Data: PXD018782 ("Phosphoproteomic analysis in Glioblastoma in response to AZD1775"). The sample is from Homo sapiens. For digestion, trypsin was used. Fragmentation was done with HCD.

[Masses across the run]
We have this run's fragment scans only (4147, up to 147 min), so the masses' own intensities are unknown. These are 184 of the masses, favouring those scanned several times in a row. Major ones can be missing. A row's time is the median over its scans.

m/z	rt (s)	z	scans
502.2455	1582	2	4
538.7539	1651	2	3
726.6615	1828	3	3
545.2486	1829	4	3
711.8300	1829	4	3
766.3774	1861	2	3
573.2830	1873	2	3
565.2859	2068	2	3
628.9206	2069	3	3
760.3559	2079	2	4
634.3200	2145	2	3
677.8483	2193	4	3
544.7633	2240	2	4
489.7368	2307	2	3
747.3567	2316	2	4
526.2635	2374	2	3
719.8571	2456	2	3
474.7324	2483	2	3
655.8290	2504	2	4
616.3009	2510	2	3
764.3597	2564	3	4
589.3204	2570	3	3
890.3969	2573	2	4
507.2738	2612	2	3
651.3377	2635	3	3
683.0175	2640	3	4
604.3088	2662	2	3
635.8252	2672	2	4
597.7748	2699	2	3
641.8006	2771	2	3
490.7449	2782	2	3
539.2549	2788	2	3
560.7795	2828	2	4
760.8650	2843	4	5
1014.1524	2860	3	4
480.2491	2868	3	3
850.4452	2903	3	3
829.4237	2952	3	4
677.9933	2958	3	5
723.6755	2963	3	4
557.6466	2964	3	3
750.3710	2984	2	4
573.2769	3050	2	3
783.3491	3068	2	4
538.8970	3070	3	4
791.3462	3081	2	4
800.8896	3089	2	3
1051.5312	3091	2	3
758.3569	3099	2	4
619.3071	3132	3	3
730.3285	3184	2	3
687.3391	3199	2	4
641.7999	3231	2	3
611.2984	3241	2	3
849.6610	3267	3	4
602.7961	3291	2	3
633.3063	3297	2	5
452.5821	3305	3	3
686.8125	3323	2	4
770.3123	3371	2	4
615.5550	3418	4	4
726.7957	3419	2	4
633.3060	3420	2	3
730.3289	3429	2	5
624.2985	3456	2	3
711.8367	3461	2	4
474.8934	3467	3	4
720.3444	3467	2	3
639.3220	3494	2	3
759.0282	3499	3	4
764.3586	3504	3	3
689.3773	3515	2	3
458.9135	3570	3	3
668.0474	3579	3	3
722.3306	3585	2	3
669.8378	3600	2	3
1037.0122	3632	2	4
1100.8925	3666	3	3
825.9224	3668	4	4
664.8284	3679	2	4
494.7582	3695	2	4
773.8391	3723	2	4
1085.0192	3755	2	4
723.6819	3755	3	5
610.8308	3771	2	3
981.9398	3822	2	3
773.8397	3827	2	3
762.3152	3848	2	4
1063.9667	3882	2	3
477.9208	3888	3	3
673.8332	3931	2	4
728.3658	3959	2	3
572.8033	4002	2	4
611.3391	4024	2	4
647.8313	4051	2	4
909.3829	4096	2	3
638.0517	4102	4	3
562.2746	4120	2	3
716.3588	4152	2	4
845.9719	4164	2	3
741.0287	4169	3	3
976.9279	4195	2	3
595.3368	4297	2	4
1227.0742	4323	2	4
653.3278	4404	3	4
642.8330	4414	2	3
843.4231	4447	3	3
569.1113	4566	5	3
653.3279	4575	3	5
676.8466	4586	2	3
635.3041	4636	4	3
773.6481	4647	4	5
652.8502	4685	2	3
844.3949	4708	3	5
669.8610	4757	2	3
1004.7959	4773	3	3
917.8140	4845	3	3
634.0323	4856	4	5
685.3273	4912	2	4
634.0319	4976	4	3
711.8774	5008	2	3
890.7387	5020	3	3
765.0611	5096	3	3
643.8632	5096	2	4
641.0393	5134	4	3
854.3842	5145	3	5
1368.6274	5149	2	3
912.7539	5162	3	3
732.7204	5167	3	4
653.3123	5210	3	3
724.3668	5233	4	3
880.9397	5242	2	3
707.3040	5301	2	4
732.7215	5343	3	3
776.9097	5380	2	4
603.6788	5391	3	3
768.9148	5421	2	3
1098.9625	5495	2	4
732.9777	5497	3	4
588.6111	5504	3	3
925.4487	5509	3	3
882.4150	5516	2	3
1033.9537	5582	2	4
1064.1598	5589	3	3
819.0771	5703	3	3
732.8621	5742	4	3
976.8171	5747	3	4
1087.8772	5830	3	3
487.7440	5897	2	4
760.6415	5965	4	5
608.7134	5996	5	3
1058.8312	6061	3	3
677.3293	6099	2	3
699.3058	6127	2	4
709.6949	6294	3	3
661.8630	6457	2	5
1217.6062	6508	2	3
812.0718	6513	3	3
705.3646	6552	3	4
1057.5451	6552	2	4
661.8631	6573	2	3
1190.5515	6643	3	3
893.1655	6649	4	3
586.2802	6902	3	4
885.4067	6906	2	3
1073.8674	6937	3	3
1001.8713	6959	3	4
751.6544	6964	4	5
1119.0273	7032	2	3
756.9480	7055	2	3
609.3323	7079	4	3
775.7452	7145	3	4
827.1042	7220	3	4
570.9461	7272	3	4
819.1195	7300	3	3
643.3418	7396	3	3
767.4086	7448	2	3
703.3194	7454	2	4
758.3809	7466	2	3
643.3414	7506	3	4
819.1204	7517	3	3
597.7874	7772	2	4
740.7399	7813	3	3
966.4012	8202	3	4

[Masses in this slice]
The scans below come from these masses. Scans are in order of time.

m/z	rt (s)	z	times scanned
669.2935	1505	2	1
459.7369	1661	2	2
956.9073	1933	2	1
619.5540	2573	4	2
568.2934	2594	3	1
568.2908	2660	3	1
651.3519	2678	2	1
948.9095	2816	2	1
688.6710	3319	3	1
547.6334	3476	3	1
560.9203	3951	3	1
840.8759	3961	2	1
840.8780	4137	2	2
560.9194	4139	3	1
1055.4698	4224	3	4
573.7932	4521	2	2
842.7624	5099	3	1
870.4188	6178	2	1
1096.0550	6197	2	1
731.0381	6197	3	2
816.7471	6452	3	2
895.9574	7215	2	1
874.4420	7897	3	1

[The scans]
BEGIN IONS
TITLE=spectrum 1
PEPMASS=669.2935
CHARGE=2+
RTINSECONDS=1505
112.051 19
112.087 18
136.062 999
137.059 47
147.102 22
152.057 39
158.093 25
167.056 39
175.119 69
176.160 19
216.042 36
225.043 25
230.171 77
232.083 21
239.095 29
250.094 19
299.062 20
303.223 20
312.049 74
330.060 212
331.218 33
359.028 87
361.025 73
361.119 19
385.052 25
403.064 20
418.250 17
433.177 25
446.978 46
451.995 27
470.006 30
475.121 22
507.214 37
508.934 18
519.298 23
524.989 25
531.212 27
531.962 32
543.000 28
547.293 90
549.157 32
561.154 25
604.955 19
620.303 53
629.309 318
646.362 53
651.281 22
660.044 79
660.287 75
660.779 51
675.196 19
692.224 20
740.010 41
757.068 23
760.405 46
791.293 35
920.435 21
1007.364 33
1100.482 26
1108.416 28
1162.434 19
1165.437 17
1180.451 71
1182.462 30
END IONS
Top hit: [+229.1629]-TSEVNC[+57.0215]Y[+79.9663]R, 0.99
What each peak is: immonium R-NH3 at 112.087, y1-NH3 at 158.093, y1 at 175.119, immonium Y(ph) at 216.042, cleaved tag at 230.171, a1 at 303.223, b1 at 331.218, b2 at 418.250, a3 at 519.298, b3 at 547.293, y3-NH3 at 561.154, prec-H3PO4++ at 620.303, b4 at 646.362, prec-H2O++ at 660.287, prec-NH3++ at 660.779, y4-NH3 at 675.196, y4 at 692.224, b5 at 760.405, y5 at 791.293, b6 at 920.435, y7 at 1007.364

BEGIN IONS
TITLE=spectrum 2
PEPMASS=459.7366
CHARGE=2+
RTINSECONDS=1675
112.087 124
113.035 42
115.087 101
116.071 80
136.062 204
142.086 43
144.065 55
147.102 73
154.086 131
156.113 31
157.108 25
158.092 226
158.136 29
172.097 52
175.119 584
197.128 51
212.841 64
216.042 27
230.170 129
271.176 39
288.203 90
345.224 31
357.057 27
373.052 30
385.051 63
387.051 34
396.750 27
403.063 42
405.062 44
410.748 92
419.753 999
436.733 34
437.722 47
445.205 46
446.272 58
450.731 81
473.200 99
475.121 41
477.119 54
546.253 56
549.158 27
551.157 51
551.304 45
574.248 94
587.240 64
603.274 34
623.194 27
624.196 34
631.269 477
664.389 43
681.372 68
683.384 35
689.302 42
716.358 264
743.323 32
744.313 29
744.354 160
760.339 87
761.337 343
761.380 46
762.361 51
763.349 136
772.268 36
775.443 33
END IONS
Top hit: unassigned

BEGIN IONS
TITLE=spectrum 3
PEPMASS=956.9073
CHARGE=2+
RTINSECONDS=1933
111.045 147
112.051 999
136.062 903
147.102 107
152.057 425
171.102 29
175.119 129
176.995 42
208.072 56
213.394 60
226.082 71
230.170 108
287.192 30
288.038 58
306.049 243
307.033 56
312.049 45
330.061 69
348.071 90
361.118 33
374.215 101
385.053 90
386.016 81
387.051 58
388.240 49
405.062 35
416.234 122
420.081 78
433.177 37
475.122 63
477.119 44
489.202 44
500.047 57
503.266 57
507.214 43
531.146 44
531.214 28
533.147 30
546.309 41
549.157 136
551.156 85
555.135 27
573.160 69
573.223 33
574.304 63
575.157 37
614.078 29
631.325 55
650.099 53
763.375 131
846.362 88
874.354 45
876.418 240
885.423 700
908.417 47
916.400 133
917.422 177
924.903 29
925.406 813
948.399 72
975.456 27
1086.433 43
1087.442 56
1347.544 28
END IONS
Top hit: [+229.1629]-GESAGY[+79.9663]M[+15.9949]EPYEAQR, 0.90
What each peak is: y1 at 175.119, cleaved tag at 230.170, b1 at 287.192, y3 at 374.215, a2 at 388.240, b2 at 416.234, b3 at 503.266, a4 at 546.309, b4 at 574.304, b5 at 631.325, y6 at 763.375, a6 at 846.362, b6 at 874.354, prec-CH4SO++ at 924.903, prec-NH3++ at 948.399, y8-CH4SO at 975.456, b8-CH4SO at 1086.433, b8-CH4SO 13C at 1087.442

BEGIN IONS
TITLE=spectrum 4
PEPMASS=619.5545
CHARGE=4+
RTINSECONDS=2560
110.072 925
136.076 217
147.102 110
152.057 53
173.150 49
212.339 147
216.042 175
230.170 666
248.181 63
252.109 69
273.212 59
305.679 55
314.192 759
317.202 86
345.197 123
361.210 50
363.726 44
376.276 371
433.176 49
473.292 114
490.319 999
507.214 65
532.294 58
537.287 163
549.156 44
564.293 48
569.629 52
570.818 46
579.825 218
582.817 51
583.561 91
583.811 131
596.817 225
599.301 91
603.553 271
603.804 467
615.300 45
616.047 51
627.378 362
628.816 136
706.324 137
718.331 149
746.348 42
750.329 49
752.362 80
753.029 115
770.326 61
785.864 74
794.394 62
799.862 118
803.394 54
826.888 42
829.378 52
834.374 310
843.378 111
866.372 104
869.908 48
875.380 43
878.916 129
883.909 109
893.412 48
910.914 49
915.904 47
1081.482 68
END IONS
Top hit: [+229.1629]-DM[+15.9949]YDK[+229.1629]EY[+79.9663]YSVHNK[+229.1629], 0.85; or [+229.1629]-DM[+15.9949]YDK[+229.1629]EYY[+79.9663]SVHNK[+229.1629], 0.15
The site of the modification is ambiguous.
What each peak is (first sequence): immonium H at 110.072, immonium Y at 136.076, immonium Y(ph) at 216.042, cleaved tag at 230.170, HN internal at 252.109, y3-NH3++ at 305.679, y3++ at 314.192, a1 at 317.202, b1 at 345.197, y4++ at 363.726, y1 at 376.276, y2-NH3 at 473.292, y2 at 490.319, b5++ at 564.293, prec-CH4SO++++ at 603.553, prec-CH4SO++++ 13C at 603.804, prec-NH3++++ at 615.300, y3 at 627.378, b6++ at 628.816, b4-CH4SO at 706.324, b7++ at 750.329, b4 at 770.326, b9-H2O++ at 866.372, b9++ at 875.380, b10-H2O++ at 915.904

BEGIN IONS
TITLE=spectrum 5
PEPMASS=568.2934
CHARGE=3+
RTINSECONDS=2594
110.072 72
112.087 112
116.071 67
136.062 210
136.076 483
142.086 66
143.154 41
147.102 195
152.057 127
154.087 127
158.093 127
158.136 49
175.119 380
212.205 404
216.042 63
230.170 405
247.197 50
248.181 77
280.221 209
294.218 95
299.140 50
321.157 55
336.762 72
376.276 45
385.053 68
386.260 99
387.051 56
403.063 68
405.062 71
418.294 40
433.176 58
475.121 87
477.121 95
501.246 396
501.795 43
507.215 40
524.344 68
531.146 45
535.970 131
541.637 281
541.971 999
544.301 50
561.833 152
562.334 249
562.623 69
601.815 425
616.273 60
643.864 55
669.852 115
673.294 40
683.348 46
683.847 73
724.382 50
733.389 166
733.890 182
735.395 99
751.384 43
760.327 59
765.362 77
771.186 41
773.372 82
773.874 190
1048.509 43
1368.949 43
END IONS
Top hit: [+229.1629]-K[+229.1629]IY[+79.9663]SGDYYR, 0.99
What each peak is: immonium R-NH3 at 112.087, immonium Y at 136.076, y1-NH3 at 158.093, y1 at 175.119, immonium Y(ph) at 216.042, cleaved tag at 230.170, b1++ at 294.218, y2-NH3 at 321.157, y3 at 501.246, b5++ at 544.301, b6++ at 601.815, y4 at 616.273, y5 at 673.294, b7++ at 683.348, b7++ 13C at 683.847, y6 at 760.327

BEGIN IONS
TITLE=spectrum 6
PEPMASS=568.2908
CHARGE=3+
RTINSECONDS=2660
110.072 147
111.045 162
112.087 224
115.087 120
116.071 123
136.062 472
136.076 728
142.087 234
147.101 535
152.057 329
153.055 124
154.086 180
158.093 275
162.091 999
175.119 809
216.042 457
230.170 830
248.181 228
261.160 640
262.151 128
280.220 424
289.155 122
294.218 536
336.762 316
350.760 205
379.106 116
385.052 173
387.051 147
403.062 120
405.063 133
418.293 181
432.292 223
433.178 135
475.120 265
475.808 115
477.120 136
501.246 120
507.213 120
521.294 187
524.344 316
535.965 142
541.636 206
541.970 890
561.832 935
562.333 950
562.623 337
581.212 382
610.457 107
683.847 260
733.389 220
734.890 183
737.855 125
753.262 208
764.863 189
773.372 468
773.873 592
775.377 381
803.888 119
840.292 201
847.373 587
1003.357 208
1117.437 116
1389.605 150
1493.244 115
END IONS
Top hit: [+229.1629]-K[+229.1629]IYSGDYY[+79.9663]R, 0.55; or [+229.1629]-K[+229.1629]IYSGDY[+79.9663]YR, 0.45
The site of the modification is ambiguous.
What each peak is (first sequence): immonium R-NH3 at 112.087, immonium Y at 136.076, y1-NH3 at 158.093, y1 at 175.119, immonium Y(ph) at 216.042, cleaved tag at 230.170, b1++ at 294.218, b2++ at 350.760, b3++ at 432.292, b4++ at 475.808, b6++ at 561.832, b6++ 13C at 562.333, y3 at 581.212, y5 at 753.262, y6 at 840.292, y7 at 1003.357

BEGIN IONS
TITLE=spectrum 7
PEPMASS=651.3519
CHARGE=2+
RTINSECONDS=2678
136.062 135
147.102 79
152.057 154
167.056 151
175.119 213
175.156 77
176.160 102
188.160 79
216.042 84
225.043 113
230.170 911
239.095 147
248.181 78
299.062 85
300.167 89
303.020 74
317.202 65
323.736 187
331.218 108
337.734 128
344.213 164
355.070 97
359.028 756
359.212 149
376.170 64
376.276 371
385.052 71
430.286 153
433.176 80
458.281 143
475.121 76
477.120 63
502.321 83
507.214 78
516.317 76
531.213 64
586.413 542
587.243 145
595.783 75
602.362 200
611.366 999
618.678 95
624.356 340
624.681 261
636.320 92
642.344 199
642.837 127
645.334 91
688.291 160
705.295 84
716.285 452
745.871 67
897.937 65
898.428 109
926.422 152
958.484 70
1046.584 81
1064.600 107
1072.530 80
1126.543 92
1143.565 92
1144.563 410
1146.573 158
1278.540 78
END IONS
Top hit: [+229.1629]-TMSS[+79.9663]PIK[+229.1629], 0.60; or [+229.1629]-TMS[+79.9663]SPIK[+229.1629], 0.20; or none of these, 0.20
The site of the modification is ambiguous.
What each peak is (first sequence): cleaved tag at 230.170, b1 at 331.218, y1 at 376.276, y3 at 586.413, prec-H3PO4++ at 602.362, prec-H2O++ at 642.344, prec-NH3++ at 642.837, a4 at 688.291, b4 at 716.285, a6 at 898.428, b6 at 926.422

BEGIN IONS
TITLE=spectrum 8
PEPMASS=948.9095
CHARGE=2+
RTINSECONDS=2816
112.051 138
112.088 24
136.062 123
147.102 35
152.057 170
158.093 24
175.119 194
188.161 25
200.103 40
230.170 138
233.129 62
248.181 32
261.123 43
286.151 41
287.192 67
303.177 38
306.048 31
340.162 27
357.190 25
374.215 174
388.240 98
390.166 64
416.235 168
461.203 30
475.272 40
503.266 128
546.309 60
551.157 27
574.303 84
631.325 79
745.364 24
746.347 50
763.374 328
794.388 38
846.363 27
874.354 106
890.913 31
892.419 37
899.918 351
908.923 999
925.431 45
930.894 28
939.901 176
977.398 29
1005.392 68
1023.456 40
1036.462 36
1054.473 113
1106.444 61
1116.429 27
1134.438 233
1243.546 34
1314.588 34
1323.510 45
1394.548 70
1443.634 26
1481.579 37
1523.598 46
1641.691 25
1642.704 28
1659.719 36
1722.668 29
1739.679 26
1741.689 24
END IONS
Relative to scan 3, this peptide measures about 16.00 Da lighter. Recurring here: that scan's b2, b3, b4, b5, b6, y1, y3 and y6.
Top hit: [+229.1629]-GESAGY[+79.9663]MEPYEAQR, 0.99
What each peak is: immonium R-NH3 at 112.088, y1-NH3 at 158.093, y1 at 175.119, AQ internal at 200.103, cleaved tag at 230.170, PY-CO internal at 233.129, PY internal at 261.123, y2-NH3 at 286.151, b1 at 287.192, y2 at 303.177, y3-NH3 at 357.190, y3 at 374.215, a2 at 388.240, EPY internal at 390.166, b2 at 416.235, PYEA internal at 461.203, a3 at 475.272, b3 at 503.266, a4 at 546.309, b4 at 574.303, b5 at 631.325, y6-H2O at 745.364, y6-NH3 at 746.347, y6 at 763.374, a6 at 846.363, b6 at 874.354, y7 at 892.419, prec-H3PO4++ at 899.918, prec-H2O++ at 939.901, a7 at 977.398, b7 at 1005.392, y8 at 1023.456, a8 at 1106.444, b8-H2O at 1116.429, b8 at 1134.438, y10 at 1323.510, b10 at 1394.548, y12 at 1481.579, b11 at 1523.598

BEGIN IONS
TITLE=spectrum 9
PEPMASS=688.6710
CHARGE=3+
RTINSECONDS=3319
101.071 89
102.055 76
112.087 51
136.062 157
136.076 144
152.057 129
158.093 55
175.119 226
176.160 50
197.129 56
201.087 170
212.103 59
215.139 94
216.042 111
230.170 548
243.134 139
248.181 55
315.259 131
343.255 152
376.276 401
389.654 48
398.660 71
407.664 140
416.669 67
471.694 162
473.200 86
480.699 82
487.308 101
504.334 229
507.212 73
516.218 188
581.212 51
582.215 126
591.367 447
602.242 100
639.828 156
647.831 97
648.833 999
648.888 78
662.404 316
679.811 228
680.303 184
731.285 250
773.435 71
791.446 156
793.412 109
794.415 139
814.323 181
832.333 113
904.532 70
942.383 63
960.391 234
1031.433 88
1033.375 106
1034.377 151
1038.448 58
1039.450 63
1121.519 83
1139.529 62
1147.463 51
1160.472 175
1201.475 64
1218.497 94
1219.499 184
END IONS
Top hit: [+229.1629]-Y[+79.9663]EETQAELEASQK[+229.1629], 0.99
What each peak is: immonium Q at 101.071, immonium E at 102.055, immonium Y at 136.076, immonium Y(ph) at 216.042, cleaved tag at 230.170, y1 at 376.276, b1 at 473.200, y2-NH3 at 487.308, y2 at 504.334, y3 at 591.367, b2 at 602.242, y4 at 662.404, b3 at 731.285, y5-H2O at 773.435, y5 at 791.446, b4-H2O at 814.323, b4 at 832.333, y6 at 904.532, b5-H2O at 942.383, b5 at 960.391, b6 at 1031.433, b7 at 1160.472

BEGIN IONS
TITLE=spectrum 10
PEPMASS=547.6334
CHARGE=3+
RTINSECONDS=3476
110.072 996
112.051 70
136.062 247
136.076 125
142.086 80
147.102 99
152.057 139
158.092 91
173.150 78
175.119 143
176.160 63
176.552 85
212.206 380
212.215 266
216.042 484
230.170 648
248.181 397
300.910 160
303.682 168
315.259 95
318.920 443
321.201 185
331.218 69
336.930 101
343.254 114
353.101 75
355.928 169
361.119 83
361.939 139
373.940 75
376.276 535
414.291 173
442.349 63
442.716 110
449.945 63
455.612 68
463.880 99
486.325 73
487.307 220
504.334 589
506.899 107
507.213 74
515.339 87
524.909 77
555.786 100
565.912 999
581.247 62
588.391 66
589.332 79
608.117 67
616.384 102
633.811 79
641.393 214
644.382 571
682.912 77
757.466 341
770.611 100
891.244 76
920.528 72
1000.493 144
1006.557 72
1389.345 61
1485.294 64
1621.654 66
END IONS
Top hit: [+229.1629]-LATELY[+79.9663]HQK[+229.1629], 0.99
What each peak is: immonium H at 110.072, immonium Y at 136.076, immonium Y(ph) at 216.042, cleaved tag at 230.170, a1 at 315.259, y3++ at 321.201, b1 at 343.254, y1 at 376.276, b2 at 414.291, y4++ at 442.716, y2-H2O at 486.325, y2-NH3 at 487.307, y2 at 504.334, b3 at 515.339, a4 at 616.384, y3 at 641.393, b4 at 644.382, b5 at 757.466, b6 at 1000.493

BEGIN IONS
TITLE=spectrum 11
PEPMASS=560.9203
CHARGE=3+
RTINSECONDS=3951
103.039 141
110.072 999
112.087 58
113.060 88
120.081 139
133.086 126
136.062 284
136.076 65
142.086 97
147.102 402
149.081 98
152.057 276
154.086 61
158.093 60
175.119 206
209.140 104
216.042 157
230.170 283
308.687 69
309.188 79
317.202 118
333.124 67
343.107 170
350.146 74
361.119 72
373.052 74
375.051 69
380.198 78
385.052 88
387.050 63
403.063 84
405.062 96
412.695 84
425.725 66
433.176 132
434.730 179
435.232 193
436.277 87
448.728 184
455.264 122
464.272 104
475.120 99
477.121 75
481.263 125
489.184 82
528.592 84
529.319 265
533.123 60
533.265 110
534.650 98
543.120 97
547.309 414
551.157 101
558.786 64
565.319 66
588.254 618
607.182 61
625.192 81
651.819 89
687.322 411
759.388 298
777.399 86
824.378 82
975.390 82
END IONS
Top hit: [+229.1629]-SFT[+79.9663]PDHVVY[+79.9663]AR, 0.99
What each peak is: immonium H at 110.072, immonium R-NH3 at 112.087, immonium F at 120.081, immonium Y at 136.076, y1-NH3 at 158.093, y1 at 175.119, immonium Y(ph) at 216.042, cleaved tag at 230.170, b1 at 317.202, VY[+79.9663] internal at 343.107, PDH internal at 350.146, y6++ at 412.695, a2 at 436.277, b6-H3PO4++ at 448.728, b2 at 464.272, y3 at 489.184, b3-H3PO4 at 547.309, y4 at 588.254, y5 at 687.322, b5-H3PO4 at 759.388, y6 at 824.378

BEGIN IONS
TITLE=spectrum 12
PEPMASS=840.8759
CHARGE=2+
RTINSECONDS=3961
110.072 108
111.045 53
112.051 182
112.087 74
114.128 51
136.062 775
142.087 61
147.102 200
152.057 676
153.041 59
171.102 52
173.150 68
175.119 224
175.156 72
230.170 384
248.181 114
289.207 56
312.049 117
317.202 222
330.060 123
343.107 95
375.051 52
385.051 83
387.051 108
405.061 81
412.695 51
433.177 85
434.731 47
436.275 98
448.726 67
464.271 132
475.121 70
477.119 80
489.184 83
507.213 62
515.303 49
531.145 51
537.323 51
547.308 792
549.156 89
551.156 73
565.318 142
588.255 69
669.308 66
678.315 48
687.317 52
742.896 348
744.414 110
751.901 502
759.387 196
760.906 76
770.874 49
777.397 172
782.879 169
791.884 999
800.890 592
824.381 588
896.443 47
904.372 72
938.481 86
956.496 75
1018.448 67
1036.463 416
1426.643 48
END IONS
Same neutral mass as scan 11, at another charge and at about the same time. Shared peaks include scan 11's b1, b2, y1, y3, y4, y5, y6 and y6++.
Top hit: [+229.1629]-SFT[+79.9663]PDHVVY[+79.9663]AR, 0.99
What each peak is: immonium H at 110.072, immonium R-NH3 at 112.087, y1 at 175.119, cleaved tag at 230.170, a1 at 289.207, b1 at 317.202, y6++ at 412.695, a2 at 436.275, b6-H3PO4++ at 448.726, b2 at 464.271, y3 at 489.184, b3-H3PO4 at 547.308, y4 at 588.255, b9-H3PO4++ at 669.308, y5 at 687.317, b5-H3PO4 at 759.387, prec-H3PO4++ at 791.884, y6 at 824.381, b6-H3PO4 at 896.443, y8-H2O at 1018.448, y8 at 1036.463

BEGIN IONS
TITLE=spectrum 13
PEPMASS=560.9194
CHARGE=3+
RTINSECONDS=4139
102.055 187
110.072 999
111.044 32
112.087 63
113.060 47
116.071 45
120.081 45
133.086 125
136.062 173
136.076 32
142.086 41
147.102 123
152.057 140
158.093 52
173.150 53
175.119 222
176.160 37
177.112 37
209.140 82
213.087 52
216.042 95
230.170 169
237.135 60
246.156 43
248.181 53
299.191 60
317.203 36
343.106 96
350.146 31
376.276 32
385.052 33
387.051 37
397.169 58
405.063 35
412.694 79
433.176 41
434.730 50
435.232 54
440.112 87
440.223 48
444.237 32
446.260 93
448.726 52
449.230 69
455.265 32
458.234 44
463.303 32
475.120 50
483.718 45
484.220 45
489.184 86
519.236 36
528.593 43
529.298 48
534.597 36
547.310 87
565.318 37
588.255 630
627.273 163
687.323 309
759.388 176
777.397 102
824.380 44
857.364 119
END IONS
The same neutral mass as scan 12, in a different charge state, but 3 min later. A modification may sit on another residue here, which would move the fragments between the two sites. The peaks in common include that scan's y1, y3, y4, y5, y6 and y6++.
Top hit: [+229.1629]-S[+79.9663]FTPDHVVY[+79.9663]AR, 0.90; or [+229.1629]-SFT[+79.9663]PDHVVY[+79.9663]AR, 0.10
The site of the modification is ambiguous.
What each peak is (first sequence): immonium H at 110.072, immonium R-NH3 at 112.087, immonium F at 120.081, immonium Y at 136.076, y1-NH3 at 158.093, y1 at 175.119, HV-CO internal at 209.140, PD internal at 213.087, immonium Y(ph) at 216.042, cleaved tag at 230.170, HV internal at 237.135, y2 at 246.156, VY[+79.9663] internal at 343.106, PDH internal at 350.146, b1 at 397.169, y6++ at 412.694, b2-H3PO4 at 446.260, b6-H3PO4++ at 448.726, y3 at 489.184, b3-H3PO4 at 547.310, y4 at 588.255, b3-H2O at 627.273, y5 at 687.323, b5-H3PO4 at 759.388, y6 at 824.380, b5 at 857.364

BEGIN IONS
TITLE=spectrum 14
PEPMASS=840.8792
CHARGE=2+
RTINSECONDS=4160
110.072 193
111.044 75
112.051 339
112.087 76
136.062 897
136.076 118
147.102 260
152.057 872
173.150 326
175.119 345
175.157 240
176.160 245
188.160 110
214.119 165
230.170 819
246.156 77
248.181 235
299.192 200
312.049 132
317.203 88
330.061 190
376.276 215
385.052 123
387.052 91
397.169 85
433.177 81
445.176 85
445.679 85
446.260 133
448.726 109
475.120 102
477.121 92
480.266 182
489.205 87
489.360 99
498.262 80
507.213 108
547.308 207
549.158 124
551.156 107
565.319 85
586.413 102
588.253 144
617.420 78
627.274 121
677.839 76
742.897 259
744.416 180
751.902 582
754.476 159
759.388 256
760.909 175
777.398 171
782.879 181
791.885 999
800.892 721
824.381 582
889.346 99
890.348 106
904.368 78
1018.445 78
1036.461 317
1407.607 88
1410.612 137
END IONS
Same neutral mass as scan 11, at another charge, but 3 min later. A modification may sit on another residue here, which would move the fragments between the two sites. The peaks in common include scan 11's y1, y4 and y6.
Top hit: [+229.1629]-S[+79.9663]FTPDHVVY[+79.9663]AR, 0.95
What each peak is: immonium H at 110.072, immonium R-NH3 at 112.087, immonium Y at 136.076, y1 at 175.119, cleaved tag at 230.170, y2 at 246.156, b1 at 397.169, b2-H3PO4 at 446.260, b6-H3PO4++ at 448.726, b7-H3PO4++ at 498.262, b3-H3PO4 at 547.308, y4 at 588.253, b3-H2O at 627.274, b5-H3PO4 at 759.388, prec-H3PO4++ at 791.885, y6 at 824.381, y8-H2O at 1018.445, y8 at 1036.461

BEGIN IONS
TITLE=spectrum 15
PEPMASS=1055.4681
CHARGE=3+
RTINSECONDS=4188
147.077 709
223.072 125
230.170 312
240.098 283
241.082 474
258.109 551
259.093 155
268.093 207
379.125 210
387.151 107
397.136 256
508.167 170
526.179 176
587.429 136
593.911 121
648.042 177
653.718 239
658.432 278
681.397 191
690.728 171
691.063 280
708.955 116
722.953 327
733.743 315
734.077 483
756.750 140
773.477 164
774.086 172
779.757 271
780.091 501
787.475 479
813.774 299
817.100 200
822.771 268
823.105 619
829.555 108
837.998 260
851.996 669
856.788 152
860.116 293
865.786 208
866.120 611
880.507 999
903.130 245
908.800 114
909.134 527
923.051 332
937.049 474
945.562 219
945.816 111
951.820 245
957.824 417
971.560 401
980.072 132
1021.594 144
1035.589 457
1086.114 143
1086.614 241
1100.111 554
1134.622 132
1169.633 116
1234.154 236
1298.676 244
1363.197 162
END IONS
Top hit: no reliable match

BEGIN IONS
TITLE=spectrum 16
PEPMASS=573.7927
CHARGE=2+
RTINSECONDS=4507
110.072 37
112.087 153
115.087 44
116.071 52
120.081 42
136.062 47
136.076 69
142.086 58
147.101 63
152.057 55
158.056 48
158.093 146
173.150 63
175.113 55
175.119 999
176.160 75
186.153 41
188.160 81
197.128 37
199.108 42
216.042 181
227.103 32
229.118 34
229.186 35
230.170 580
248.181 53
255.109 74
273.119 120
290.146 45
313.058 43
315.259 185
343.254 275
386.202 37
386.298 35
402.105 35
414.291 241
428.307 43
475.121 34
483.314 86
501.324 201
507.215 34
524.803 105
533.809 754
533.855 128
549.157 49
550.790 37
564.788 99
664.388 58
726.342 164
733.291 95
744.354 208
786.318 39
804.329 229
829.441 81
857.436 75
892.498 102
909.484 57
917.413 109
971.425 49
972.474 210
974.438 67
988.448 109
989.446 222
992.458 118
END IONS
Top hit: [+229.1629]-LASY[+79.9663]LDR, 0.99
What each peak is: immonium R-NH3 at 112.087, immonium Y at 136.076, y1-NH3 at 158.093, y1 at 175.119, immonium Y(ph) at 216.042, LD internal at 229.118, cleaved tag at 230.170, y2-NH3 at 273.119, y2 at 290.146, a1 at 315.259, b1 at 343.254, y3-NH3 at 386.202, a2 at 386.298, ASY[+79.9663] internal at 402.105, b2 at 414.291, b3-H2O at 483.314, b3 at 501.324, prec-H3PO4++ at 524.803, prec-H2O++ at 564.788, b4-H2O at 726.342, y5 at 733.291, b4 at 744.354, y6-H2O at 786.318, y6 at 804.329, a5 at 829.441, b5 at 857.436, b6 at 972.474

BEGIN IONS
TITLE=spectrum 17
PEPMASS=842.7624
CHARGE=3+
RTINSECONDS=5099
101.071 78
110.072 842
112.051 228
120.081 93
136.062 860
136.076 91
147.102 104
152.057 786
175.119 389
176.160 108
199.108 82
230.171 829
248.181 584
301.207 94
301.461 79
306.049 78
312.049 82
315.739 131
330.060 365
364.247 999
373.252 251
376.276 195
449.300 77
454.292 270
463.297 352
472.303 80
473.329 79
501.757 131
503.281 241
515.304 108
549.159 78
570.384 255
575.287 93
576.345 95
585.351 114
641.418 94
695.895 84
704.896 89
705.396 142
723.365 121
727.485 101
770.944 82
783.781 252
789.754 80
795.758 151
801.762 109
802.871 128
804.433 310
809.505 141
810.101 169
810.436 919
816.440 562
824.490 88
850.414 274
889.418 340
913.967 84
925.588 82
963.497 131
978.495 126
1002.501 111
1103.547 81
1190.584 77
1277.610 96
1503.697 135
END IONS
Top hit: [+229.1629]-AK[+229.1629]S[+79.9663]PTPESSTIASY[+79.9663]VTLR, 0.70; or [+229.1629]-AK[+229.1629]SPT[+79.9663]PESSTIASY[+79.9663]VTLR, 0.25
The site of the modification is ambiguous.
What each peak is (first sequence): immonium Y at 136.076, y1 at 175.119, cleaved tag at 230.171, b1 at 301.207, b3-H3PO4++ at 364.247, b5-H3PO4++ at 463.297, y8++ at 501.757, b5-H2O++ at 503.281, b7-H3PO4++ at 576.345, K[+229.1629]S[+79.9663]PT internal at 723.365, b3-H3PO4 at 727.485, y14++ at 802.871, prec-H3PO4+++ at 810.101, b11-H2O++ at 810.436, y7 at 889.418, b5-H3PO4 at 925.588, y8 at 1002.501, y9 at 1103.547, y10 at 1190.584, y11 at 1277.610, y13 at 1503.697

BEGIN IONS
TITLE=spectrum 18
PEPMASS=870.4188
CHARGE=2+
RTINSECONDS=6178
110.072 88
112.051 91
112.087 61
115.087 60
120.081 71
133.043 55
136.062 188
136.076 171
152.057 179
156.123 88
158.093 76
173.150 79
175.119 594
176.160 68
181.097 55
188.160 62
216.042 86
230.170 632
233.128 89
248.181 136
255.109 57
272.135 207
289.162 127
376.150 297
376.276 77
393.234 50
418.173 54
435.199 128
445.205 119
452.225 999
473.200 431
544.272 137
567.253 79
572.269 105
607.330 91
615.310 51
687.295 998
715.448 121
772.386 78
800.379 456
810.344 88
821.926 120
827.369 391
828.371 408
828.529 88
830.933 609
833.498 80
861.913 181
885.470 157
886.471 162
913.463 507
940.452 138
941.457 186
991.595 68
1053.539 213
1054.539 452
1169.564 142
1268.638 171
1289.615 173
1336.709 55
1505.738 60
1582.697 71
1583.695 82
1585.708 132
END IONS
Top hit: [+229.1629]-Y[+79.9663]VDILPYDYNR, 0.99
What each peak is: immonium R-NH3 at 112.087, immonium Y at 136.076, y1-NH3 at 158.093, y1 at 175.119, immonium Y(ph) at 216.042, cleaved tag at 230.170, y2-NH3 at 272.135, y2 at 289.162, PYD internal at 376.150, y3-NH3 at 435.199, a1 at 445.205, y3 at 452.225, b1 at 473.200, a2 at 544.272, y4 at 567.253, b2 at 572.269, b3 at 687.295, a4 at 772.386, b4 at 800.379, y6-NH3 at 810.344, y6 at 827.369, y6 13C at 828.371, a5 at 885.470, a5 13C at 886.471, b5 at 913.463, y7 at 940.452, y8 at 1053.539

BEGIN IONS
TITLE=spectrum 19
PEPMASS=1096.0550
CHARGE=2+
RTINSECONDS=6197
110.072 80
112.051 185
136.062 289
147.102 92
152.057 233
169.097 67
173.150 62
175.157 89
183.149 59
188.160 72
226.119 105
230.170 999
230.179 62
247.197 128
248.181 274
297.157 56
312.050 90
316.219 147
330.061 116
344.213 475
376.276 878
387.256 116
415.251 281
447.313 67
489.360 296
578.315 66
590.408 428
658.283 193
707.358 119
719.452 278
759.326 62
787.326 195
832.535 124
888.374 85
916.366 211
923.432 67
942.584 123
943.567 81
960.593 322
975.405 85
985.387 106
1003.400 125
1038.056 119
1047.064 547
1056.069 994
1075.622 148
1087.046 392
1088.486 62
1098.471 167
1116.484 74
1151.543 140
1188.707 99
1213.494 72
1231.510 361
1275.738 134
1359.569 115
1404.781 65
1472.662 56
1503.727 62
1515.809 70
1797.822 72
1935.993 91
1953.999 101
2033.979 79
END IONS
Top hit: [+229.1629]-NAY[+79.9663]EESLDQLETLK[+229.1629], 0.99
What each peak is: cleaved tag at 230.170, a1 at 316.219, b1 at 344.213, y1 at 376.276, a2 at 387.256, b2 at 415.251, y2 at 489.360, y3 at 590.408, b3 at 658.283, y4 at 719.452, a4 at 759.326, b4 at 787.326, y5 at 832.535, a5 at 888.374, b5 at 916.366, y6-H2O at 942.584, y6-NH3 at 943.567, y6 at 960.593, a6 at 975.405, b6-H2O at 985.387, b6 at 1003.400, prec-H3PO4++ at 1047.064, y7 at 1075.622, prec-H2O++ at 1087.046, a7 at 1088.486, b7-H2O at 1098.471, b7 at 1116.484, y8 at 1188.707, b8-H2O at 1213.494, b8 at 1231.510, y9 at 1275.738, b9 at 1359.569, y10 at 1404.781, b10 at 1472.662, y11-H2O at 1515.809, b13-H2O at 1797.822

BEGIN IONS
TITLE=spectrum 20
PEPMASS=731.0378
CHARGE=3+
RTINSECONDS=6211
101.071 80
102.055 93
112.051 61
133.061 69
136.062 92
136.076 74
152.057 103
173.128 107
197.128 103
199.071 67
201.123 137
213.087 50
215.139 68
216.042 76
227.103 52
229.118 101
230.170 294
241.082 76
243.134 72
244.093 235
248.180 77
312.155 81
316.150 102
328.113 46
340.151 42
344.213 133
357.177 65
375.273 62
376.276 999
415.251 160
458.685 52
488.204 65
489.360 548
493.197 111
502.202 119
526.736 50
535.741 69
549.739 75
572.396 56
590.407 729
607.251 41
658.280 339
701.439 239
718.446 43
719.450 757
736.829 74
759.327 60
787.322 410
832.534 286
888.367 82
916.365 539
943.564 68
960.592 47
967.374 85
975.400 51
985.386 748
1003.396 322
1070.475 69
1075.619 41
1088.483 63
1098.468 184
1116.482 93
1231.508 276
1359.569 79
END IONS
The same neutral mass as scan 19, at another charge and at about the same time. The peaks in common include scan 19's b9, y1, y2, y3, y4, y5, y6 and y7.
Top hit: [+229.1629]-NAY[+79.9663]EESLDQLETLK[+229.1629], 0.99
What each peak is: immonium Q at 101.071, immonium E at 102.055, immonium Y at 136.076, SL-CO internal at 173.128, TL-H2O internal at 197.128, SL internal at 201.123, TL internal at 215.139, immonium Y(ph) at 216.042, LD internal at 229.118, cleaved tag at 230.170, LE internal at 243.134, DQ internal at 244.093, SLD internal at 316.150, b1 at 344.213, LDQ internal at 357.177, y1 at 376.276, b2 at 415.251, y2 at 489.360, y3-H2O at 572.396, y3 at 590.407, b3 at 658.280, y4-H2O at 701.439, y4 at 719.450, a4 at 759.327, b4 at 787.322, y5 at 832.534, a5 at 888.367, b5 at 916.365, y6-NH3 at 943.564, y6 at 960.592, a6 at 975.400, b6-H2O at 985.386, b6 at 1003.396, y7 at 1075.619, a7 at 1088.483, b7-H2O at 1098.468, b7 at 1116.482, b8 at 1231.508, b9 at 1359.569

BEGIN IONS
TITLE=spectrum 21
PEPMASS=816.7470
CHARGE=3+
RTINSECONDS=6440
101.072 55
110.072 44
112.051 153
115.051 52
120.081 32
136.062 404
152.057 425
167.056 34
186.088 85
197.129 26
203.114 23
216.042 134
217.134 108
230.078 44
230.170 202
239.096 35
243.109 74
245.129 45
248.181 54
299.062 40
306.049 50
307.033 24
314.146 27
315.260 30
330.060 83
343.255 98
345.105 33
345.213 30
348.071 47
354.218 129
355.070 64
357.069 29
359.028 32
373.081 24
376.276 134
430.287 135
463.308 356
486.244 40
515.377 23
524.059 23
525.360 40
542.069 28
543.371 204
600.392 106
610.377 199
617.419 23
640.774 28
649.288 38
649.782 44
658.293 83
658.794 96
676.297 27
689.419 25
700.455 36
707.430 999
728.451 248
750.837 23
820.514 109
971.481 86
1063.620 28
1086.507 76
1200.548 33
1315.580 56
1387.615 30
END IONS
Top hit: [+229.1629]-LSLGQY[+79.9663]DNDAGGQLPFSK[+229.1629], 0.99
What each peak is: immonium Q at 101.072, GG internal at 115.051, immonium F at 120.081, GQ internal at 186.088, immonium Y(ph) at 216.042, PF-CO internal at 217.134, DN internal at 230.078, cleaved tag at 230.170, GGQ internal at 243.109, PF internal at 245.129, AGGQ internal at 314.146, a1 at 315.260, b1 at 343.255, DND internal at 345.105, y4-H2O++ at 345.213, y4++ at 354.218, y1 at 376.276, b2 at 430.287, y2 at 463.308, a3 at 515.377, b3-H2O at 525.360, b3 at 543.371, b4 at 600.392, y3 at 610.377, y4-H2O at 689.419, a5 at 700.455, y4 at 707.430, b5 at 728.451, y5 at 820.514, b6 at 971.481, b7 at 1086.507, b8 at 1200.548, b9 at 1315.580

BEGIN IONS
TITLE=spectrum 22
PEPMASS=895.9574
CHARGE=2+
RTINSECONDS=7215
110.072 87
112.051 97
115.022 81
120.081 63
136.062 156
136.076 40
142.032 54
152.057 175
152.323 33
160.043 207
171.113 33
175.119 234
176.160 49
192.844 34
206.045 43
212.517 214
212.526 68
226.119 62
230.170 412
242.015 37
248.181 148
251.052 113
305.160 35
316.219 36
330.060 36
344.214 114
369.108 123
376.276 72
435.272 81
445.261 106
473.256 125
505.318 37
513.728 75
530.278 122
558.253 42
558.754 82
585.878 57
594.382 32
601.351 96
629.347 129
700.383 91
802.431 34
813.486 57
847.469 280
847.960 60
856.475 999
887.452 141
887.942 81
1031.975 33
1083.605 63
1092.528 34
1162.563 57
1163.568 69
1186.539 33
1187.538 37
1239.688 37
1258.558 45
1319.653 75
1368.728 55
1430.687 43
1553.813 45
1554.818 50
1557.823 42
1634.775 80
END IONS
Top hit: [+229.1629]-NEGVATY[+79.9663]AAAVLFR, 0.99
What each peak is: immonium F at 120.081, immonium Y at 136.076, y1 at 175.119, cleaved tag at 230.170, y2-NH3 at 305.160, a1 at 316.219, b1 at 344.214, y3 at 435.272, a2 at 445.261, b2 at 473.256, b3 at 530.278, a4 at 601.351, b4 at 629.347, b5 at 700.383, y10 at 1162.563, y10 13C at 1163.568, b9 at 1186.539, b9 13C at 1187.538

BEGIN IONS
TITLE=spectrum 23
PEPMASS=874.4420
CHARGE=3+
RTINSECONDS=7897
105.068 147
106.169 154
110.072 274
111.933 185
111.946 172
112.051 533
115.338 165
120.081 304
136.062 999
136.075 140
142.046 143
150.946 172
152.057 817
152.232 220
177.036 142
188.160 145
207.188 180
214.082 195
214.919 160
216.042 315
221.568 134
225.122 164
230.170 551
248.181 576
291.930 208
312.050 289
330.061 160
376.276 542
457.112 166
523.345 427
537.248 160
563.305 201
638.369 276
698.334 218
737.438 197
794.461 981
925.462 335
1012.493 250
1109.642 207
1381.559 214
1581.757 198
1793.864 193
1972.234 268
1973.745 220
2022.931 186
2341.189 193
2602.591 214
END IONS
Top hit: [+229.1629]-FADNTFSGSY[+79.9663]ITTIGVDFK[+229.1629], 0.90; or [+229.1629]-FADNTFSGS[+79.9663]YITTIGVDFK[+229.1629], 0.10
The site of the modification is ambiguous.
What each peak is (first sequence): immonium F at 120.081, immonium Y at 136.075, immonium Y(ph) at 216.042, cleaved tag at 230.170, y1 at 376.276, y2 at 523.345, b3 at 563.305, y3 at 638.369, y4 at 737.438, y5 at 794.461, b6 at 925.462, b7 at 1012.493, y8 at 1109.642, b10-H2O at 1381.559

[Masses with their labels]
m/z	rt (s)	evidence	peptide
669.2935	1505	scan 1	[+229.1629]-TSEVNC[+57.0215]Y[+79.9663]R
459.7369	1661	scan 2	unlabelled
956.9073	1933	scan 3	[+229.1629]-GESAGY[+79.9663]M[+15.9949]EPYEAQR
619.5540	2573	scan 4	[+229.1629]-DM[+15.9949]YDK[+229.1629]EY[+79.9663]YSVHNK[+229.1629] (site uncertain)
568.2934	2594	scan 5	[+229.1629]-K[+229.1629]IY[+79.9663]SGDYYR
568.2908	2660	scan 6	[+229.1629]-K[+229.1629]IYSGDYY[+79.9663]R (site uncertain)
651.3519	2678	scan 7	[+229.1629]-TMSS[+79.9663]PIK[+229.1629] (site uncertain)
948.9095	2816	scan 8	[+229.1629]-GESAGY[+79.9663]MEPYEAQR
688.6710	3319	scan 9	[+229.1629]-Y[+79.9663]EETQAELEASQK[+229.1629]
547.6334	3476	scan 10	[+229.1629]-LATELY[+79.9663]HQK[+229.1629]
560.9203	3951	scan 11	[+229.1629]-SFT[+79.9663]PDHVVY[+79.9663]AR
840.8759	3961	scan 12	[+229.1629]-SFT[+79.9663]PDHVVY[+79.9663]AR
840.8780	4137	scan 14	[+229.1629]-S[+79.9663]FTPDHVVY[+79.9663]AR
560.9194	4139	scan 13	[+229.1629]-S[+79.9663]FTPDHVVY[+79.9663]AR (site uncertain)
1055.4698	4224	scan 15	unlabelled
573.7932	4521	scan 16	[+229.1629]-LASY[+79.9663]LDR
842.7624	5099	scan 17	[+229.1629]-AK[+229.1629]S[+79.9663]PTPESSTIASY[+79.9663]VTLR (site uncertain)
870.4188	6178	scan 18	[+229.1629]-Y[+79.9663]VDILPYDYNR
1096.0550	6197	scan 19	[+229.1629]-NAY[+79.9663]EESLDQLETLK[+229.1629]
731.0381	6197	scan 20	[+229.1629]-NAY[+79.9663]EESLDQLETLK[+229.1629]
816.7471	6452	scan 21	[+229.1629]-LSLGQY[+79.9663]DNDAGGQLPFSK[+229.1629]
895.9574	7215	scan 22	[+229.1629]-NEGVATY[+79.9663]AAAVLFR
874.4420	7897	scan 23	[+229.1629]-FADNTFSGSY[+79.9663]ITTIGVDFK[+229.1629] (site uncertain)